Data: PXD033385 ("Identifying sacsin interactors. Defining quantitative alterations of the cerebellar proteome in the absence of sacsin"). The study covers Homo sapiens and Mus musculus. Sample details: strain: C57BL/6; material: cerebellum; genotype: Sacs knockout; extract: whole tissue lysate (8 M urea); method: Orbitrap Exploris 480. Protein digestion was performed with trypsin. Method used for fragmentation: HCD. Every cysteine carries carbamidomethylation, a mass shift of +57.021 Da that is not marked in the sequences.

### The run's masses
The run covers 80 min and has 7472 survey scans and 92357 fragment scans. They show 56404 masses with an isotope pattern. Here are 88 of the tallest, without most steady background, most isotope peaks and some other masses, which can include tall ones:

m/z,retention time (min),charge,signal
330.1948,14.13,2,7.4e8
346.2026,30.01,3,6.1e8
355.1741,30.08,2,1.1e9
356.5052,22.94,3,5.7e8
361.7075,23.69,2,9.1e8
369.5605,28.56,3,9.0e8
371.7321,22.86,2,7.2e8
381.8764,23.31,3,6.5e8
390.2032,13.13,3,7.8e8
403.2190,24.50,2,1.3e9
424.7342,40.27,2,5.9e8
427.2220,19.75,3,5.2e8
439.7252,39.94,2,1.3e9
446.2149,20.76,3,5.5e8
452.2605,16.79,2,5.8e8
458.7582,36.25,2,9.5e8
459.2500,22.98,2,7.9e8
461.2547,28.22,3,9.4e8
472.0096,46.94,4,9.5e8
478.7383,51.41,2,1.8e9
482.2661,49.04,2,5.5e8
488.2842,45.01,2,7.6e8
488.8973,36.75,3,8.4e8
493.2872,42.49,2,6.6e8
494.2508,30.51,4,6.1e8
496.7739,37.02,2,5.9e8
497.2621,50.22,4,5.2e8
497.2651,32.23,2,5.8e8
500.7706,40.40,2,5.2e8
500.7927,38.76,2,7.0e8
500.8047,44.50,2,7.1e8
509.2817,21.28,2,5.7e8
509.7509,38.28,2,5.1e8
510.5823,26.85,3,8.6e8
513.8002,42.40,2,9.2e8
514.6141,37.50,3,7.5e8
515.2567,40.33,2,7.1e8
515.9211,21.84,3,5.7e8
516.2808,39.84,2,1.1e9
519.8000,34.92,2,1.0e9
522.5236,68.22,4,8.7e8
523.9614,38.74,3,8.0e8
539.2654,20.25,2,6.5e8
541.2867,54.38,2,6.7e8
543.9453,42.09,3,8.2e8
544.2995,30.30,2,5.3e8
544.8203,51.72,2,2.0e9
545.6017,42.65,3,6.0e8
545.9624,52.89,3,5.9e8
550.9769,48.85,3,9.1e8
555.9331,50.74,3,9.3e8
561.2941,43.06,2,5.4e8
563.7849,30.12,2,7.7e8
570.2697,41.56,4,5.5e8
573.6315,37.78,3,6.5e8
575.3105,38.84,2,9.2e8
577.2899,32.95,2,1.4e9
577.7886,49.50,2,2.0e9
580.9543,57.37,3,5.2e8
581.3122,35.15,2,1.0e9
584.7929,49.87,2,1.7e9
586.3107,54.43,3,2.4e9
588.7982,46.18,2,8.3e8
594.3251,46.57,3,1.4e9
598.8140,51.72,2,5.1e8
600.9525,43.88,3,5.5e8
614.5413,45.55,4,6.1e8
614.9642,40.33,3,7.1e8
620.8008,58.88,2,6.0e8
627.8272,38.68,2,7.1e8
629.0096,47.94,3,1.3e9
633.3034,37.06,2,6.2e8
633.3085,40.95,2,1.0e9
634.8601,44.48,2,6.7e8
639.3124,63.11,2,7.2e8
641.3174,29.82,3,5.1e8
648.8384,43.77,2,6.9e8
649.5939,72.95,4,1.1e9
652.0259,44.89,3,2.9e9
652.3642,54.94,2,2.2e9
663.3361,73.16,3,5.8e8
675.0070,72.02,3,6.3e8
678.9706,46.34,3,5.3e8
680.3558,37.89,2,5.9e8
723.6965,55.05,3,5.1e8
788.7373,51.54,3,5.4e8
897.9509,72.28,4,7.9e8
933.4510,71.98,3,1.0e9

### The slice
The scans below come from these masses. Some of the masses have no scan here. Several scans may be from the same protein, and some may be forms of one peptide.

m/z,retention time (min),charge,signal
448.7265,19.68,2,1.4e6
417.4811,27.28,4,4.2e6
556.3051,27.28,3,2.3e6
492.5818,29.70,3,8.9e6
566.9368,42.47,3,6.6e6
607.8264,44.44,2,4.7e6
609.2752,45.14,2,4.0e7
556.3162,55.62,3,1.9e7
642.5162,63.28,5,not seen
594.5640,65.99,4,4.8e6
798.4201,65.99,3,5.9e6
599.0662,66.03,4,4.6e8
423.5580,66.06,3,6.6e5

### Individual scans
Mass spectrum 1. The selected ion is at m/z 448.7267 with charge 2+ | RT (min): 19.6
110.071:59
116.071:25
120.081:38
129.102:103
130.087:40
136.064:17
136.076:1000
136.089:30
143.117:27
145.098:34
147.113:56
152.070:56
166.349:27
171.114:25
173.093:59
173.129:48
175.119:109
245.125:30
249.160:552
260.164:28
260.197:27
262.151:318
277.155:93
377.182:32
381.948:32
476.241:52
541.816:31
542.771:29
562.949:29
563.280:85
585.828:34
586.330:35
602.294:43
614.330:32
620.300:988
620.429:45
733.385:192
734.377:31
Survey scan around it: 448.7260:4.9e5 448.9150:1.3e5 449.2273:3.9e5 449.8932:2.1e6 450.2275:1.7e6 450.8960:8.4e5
Explained peaks:
* 175.119 = y1 +R
* 262.151 = y2 +S
* 377.182 = y3 +D
* 563.280 = y5 +SV
* 620.300 = y6 +G
* 733.385 = y7 +L
* 277.155 = b2 +YL
* 245.125 = y2-17
* 602.294 = y6-18
* 249.160 = a2
* 143.117 = internal-LG-28
* 171.114 = internal-LG
* 136.076 = Imm-Y
Best candidate: YLGSVDSR
Estimated confidence: high, 99%

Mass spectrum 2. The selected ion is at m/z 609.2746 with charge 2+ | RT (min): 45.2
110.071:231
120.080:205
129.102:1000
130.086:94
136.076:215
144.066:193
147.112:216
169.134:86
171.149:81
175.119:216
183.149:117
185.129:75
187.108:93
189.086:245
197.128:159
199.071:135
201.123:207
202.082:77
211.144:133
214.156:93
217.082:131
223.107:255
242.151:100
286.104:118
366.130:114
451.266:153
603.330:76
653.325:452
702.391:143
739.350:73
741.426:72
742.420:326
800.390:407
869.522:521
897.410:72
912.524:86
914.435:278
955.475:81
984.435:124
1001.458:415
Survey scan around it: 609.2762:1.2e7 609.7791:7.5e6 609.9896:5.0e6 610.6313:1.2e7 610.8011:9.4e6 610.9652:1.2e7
Explained peaks:
* 175.119 = y1 +R
* 451.266 = y3 +YI
* 653.325 = y5 +SD
* 800.390 = y6 +F
* 914.435 = y7 +N
* 1001.458 = y8 +S
* 217.082 = b2 +DT
* 897.410 = y7-17
* 984.435 = y8-17
* 199.071 = b2-18
* 286.104 = b3-18
* 189.086 = a2
* 202.082 = internal-SN
* 366.130 = internal-SDY
* 120.080 = Imm-F
* 136.076 = Imm-Y
Best candidate: DTSNFSDYIR
Estimated confidence: high, 99%

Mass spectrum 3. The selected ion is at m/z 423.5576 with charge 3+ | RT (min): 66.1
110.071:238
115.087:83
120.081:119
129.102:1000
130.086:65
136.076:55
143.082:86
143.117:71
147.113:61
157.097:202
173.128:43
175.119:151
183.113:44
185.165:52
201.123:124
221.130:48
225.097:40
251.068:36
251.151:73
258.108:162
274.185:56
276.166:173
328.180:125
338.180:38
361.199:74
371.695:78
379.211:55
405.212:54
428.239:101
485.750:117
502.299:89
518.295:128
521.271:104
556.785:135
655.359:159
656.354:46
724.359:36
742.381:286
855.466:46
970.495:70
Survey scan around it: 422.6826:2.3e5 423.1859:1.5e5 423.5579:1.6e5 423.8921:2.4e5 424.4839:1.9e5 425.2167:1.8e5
Explained peaks:
* 175.119 = y1 +R
* 276.166 = y2 +T
* 405.212 = y3 +E
* 518.295 = y4 +I
* 328.180 = y5(2+) +H
* 742.381 = y6 +S
* 371.695 = y6(2+)
* 855.466 = y7 +L
* 428.239 = y7(2+)
* 970.495 = y8 +D
* 485.750 = y8(2+)
* 521.271 = y9(2+) +A
* 556.785 = y10(2+) +A
* 157.097 = b2 +GV
* 129.102 = a2
* 115.087 = internal-AA-28
* 143.082 = internal-AA
* 173.128 = internal-LS-28
* 183.113 = internal-LS-18
* 201.123 = internal-LS
* 225.097 = internal-SH
* 251.151 = internal-HI
* 258.108 = internal-AAD
* 338.180 = internal-LSH
* 110.071 = Imm-H
Best candidate: GVAADLSHIETR
Estimated confidence: high, 99%

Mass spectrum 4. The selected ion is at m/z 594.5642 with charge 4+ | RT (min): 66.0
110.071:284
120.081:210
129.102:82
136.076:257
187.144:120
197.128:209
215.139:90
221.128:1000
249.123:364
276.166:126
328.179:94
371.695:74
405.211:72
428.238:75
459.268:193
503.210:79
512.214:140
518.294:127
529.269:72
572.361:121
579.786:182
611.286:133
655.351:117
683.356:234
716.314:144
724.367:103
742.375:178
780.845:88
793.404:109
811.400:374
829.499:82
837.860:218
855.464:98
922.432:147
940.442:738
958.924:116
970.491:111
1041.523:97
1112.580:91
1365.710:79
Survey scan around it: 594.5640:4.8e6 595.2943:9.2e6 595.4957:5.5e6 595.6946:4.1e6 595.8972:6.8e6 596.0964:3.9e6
Relative to scan 3, the neutral mass is about 1106.58 Da heavier. Recurring here: that scan's y3, y4, y5(2+), y6, y6(2+), y7, y7(2+) and y8.
Explained peaks:
* 276.166 = y2 +TR
* 405.211 = y3 +E
* 518.294 = y4 +I
* 655.351 = y5 +H
* 328.179 = y5(2+)
* 742.375 = y6 +S
* 371.695 = y6(2+)
* 855.464 = y7 +L
* 428.238 = y7(2+)
* 970.491 = y8 +D
* 1041.523 = y9 +A
* 1112.580 = y10 +A
* 1365.710 = y13 +PGV
* 683.356 = y13(2+)
* 793.404 = y15(2+) +HT(-18.01)
* 529.269 = y15(3+)
* 215.139 = b2 +LT
* 724.367 = y6-18
* 197.128 = b2-18
* 187.144 = a2
* 110.071 = Imm-H
* 136.076 = Imm-Y
Best candidate: LTLYDIAHT(-18.01)PGVAADLSHIETR
Estimated confidence: medium, 80%

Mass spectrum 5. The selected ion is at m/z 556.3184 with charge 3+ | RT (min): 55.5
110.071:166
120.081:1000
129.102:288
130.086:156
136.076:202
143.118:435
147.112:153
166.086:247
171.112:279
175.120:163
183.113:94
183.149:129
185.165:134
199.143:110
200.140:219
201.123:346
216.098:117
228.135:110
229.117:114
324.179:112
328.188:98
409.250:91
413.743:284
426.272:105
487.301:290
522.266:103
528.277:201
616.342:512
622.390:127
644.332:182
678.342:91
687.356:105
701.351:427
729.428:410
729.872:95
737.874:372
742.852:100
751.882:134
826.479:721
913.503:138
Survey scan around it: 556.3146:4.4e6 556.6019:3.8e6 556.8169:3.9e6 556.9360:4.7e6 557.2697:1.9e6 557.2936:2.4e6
Explained peaks:
* 175.120 = y1 +R
* 487.301 = y4 +AQL
* 616.342 = y5 +E
* 729.428 = y6 +L
* 826.479 = y7 +P
* 413.743 = y7(2+)
* 913.503 = y8 +S
* 228.135 = b2 +QV
* 426.272 = b4 +VV
* 409.250 = b4-17
* 622.390 = b6-18
* 200.140 = a2
Best candidate: QVVVLTNSPLEAQLR
Estimated confidence: high, 99%

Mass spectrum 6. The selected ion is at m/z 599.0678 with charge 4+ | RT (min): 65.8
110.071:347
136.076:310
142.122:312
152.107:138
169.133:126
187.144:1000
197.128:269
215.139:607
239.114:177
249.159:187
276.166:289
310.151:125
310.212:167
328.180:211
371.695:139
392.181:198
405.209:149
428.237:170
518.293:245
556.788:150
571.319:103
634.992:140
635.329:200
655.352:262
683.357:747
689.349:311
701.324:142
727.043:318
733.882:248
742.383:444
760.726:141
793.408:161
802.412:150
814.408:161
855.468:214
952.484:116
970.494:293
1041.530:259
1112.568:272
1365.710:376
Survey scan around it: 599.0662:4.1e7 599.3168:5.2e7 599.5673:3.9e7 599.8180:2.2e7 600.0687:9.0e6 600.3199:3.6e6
Compared with scan 3, the neutral mass is about 1124.59 Da heavier. Shared peaks include that scan's y4, y5(2+), y6, y6(2+), y7, y7(2+), y8 and y10(2+).
Explained peaks:
* 276.166 = y2 +TR
* 405.209 = y3 +E
* 518.293 = y4 +I
* 655.352 = y5 +H
* 328.180 = y5(2+)
* 742.383 = y6 +S
* 371.695 = y6(2+)
* 855.468 = y7 +L
* 428.237 = y7(2+)
* 970.494 = y8 +D
* 1041.530 = y9 +A
* 1112.568 = y10 +A
* 556.788 = y10(2+)
* 1365.710 = y13 +PGV
* 683.357 = y13(2+)
* 733.882 = y14(2+) +T
* 802.412 = y15(2+) +H
* 634.992 = y18(3+) +DIA
* 689.349 = y19(3+) +Y
* 727.043 = y20(3+) +L
* 760.726 = y21(3+) +T
* 215.139 = b2 +LT
* 952.484 = y8-18
* 793.408 = y15-18(2+)
* 197.128 = b2-18
* 310.212 = b3-18
* 187.144 = a2
* 239.114 = internal-HT
* 310.151 = internal-AHT
* 392.181 = internal-LYD
* 110.071 = Imm-H
* 136.076 = Imm-Y
* 635.329 = y18(3+) 13C
Best candidate: LTLYDIAHTPGVAADLSHIETR
Estimated confidence: high, 99%

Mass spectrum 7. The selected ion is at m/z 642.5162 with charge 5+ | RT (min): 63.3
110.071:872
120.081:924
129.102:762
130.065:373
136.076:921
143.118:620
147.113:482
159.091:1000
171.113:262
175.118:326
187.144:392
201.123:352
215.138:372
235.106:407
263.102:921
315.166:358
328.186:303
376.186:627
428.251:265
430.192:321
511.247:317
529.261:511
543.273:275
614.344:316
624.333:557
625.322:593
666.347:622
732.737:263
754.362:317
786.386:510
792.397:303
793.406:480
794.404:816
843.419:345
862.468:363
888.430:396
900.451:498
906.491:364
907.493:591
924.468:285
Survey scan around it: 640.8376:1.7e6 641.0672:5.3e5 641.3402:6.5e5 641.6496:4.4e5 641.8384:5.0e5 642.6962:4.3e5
Explained peaks:
* 147.113 = y1 +K
* 786.386 = y13(2+)
* 900.451 = y15(2+) +DL
* 171.113 = b2 +AV
* 129.102 = y1-18
* 543.273 = y5-18
* 143.118 = a2
* 110.071 = Imm-H
* 120.081 = Imm-F
* 136.076 = Imm-Y
* 159.091 = Imm-W
Best candidate: AVTLHDQGTTQWADLSSQFYLREEDIGK
Estimated confidence: low, 60%

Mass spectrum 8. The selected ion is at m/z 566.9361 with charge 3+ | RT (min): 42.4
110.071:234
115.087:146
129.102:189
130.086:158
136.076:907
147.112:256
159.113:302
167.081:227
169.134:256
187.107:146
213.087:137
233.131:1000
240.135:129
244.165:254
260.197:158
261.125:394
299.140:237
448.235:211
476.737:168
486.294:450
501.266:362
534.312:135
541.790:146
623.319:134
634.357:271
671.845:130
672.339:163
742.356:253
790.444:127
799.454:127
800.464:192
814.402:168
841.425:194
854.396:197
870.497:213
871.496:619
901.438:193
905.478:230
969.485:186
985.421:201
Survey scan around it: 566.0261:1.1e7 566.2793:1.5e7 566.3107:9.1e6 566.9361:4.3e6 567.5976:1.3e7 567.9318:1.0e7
Explained peaks:
* 742.356 = y6
* 841.425 = y7 +V
* 969.485 = y8 +Q
* 541.790 = y9(2+) +I
* 623.319 = y10(2+) +Y
* 671.845 = y11(2+) +P
* 448.235 = y11(3+)
* 476.737 = y8-17(2+)
* 110.071 = Imm-H
* 136.076 = Imm-Y
Best candidate: (-17.03)-QMNPYIQVTSHQNR
Estimated confidence: fairly high, 90%

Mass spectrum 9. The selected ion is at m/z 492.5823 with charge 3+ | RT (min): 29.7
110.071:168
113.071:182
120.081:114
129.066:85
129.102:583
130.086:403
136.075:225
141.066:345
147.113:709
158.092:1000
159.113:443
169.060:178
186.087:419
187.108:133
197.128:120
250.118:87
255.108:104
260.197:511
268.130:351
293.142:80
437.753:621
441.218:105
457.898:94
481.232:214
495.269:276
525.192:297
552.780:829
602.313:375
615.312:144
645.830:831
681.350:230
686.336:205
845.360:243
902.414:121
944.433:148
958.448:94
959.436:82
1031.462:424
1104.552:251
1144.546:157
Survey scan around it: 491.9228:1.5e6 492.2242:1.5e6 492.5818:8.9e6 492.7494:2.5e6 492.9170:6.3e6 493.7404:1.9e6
Explained peaks:
* 147.113 = y1 +K
* 260.197 = y2 +L
* 437.753 = y7(2+)
* 495.269 = y8(2+) +D
* 1104.552 = y9 +D
* 552.780 = y9(2+)
* 602.313 = y10(2+) +V
* 645.830 = y11(2+) +S
* 681.350 = y12(2+) +A
* 186.087 = b2 +NA
* 129.102 = y1-18
* 130.086 = y1-17
* 169.060 = b2-17
* 255.108 = b3-18
* 158.092 = a2
* 159.113 = internal-SV-28
* 187.108 = internal-SV
Best candidate: NASVDDSRLEELK
Estimated confidence: high, 99%

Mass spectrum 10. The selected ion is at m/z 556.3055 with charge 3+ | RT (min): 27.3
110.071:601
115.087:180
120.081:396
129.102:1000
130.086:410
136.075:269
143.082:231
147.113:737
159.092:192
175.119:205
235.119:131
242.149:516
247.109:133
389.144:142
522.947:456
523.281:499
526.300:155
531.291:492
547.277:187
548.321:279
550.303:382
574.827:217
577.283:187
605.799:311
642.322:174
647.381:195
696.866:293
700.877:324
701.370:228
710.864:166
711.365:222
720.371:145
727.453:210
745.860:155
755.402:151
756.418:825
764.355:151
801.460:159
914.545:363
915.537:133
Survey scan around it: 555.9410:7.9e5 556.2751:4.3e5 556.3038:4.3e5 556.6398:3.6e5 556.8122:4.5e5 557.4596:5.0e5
Explained peaks:
* 147.113 = y1 +K
* 548.321 = y5
* 647.381 = y6 +V
* 914.545 = y9 +GPI
* 526.300 = y10(2+) +H
* 574.827 = y11(2+) +P
* 129.102 = y1-18
* 130.086 = y1-17
* 531.291 = y5-17
* 389.144 = b3-17
* 550.303 = parent-18(3+)
* 110.071 = Imm-H
* 136.075 = Imm-Y
Best candidate: QYNIPHGPIVGSTRK
Estimated confidence: fairly high, 90%

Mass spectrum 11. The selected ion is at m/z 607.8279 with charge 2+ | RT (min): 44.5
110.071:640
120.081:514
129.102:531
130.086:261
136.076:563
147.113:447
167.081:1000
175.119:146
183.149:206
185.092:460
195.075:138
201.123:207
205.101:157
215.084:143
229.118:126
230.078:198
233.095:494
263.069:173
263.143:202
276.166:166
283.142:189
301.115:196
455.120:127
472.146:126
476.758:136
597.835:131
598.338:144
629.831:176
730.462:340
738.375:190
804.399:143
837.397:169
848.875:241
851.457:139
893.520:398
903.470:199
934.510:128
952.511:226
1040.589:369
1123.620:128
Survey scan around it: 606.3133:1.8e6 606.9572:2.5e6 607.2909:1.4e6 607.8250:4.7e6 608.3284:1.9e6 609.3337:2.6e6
Explained peaks:
* 263.143 = y2 +ML
* 738.375 = b6
* 851.457 = b7 +I
* 952.511 = b8 +T
* 476.758 = b8(2+)
* 110.071 = Imm-H
Best candidate: TEHKLEITML
Estimated confidence: low, 50%

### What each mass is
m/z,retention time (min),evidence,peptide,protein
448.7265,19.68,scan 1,YLGSVDSR,Pacs1
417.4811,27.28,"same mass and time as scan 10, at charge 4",QYNIPHGPIVGSTRK,Emd
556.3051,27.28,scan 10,QYNIPHGPIVGSTRK,Emd
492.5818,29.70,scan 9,NASVDDSRLEELK,Uba1
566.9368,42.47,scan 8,(-17.03)-QMNPYIQVTSHQNR,Uba1
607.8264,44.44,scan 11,TEHKLEITML (only a guess),"Uba1, if the peptide is right"
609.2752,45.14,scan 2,DTSNFSDYIR,Uba1
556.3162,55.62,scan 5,QVVVLTNSPLEAQLR,Uba1
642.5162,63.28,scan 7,AVTLHDQGTTQWADLSSQFYLREEDIGK (uncertain),"Uba1, if the peptide is right"
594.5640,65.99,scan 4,LTLYDIAHT(-18.01)PGVAADLSHIETR (uncertain),"Mdh2, if the peptide is right"
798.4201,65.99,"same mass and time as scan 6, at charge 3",LTLYDIAHTPGVAADLSHIETR,Mdh2
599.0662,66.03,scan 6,LTLYDIAHTPGVAADLSHIETR,Mdh2
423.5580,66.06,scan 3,GVAADLSHIETR,Mdh2

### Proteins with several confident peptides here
- Scans 2, 5, 8 and 9: 4 peptides of Ubiquitin-like modifier-activating enzyme 1 (Uba1, Q02053). These scans cover residues 160-174, 279-288, 538-551 and 818-830 of its 1058 residues. Scans 7 and 11 may belong here too.
- Scans 3 and 6: 2 peptides of Malate dehydrogenase, mitochondrial (Mdh2, P08249). These scans cover residues 53-74 of its 338 residues. Scan 4 may belong here too.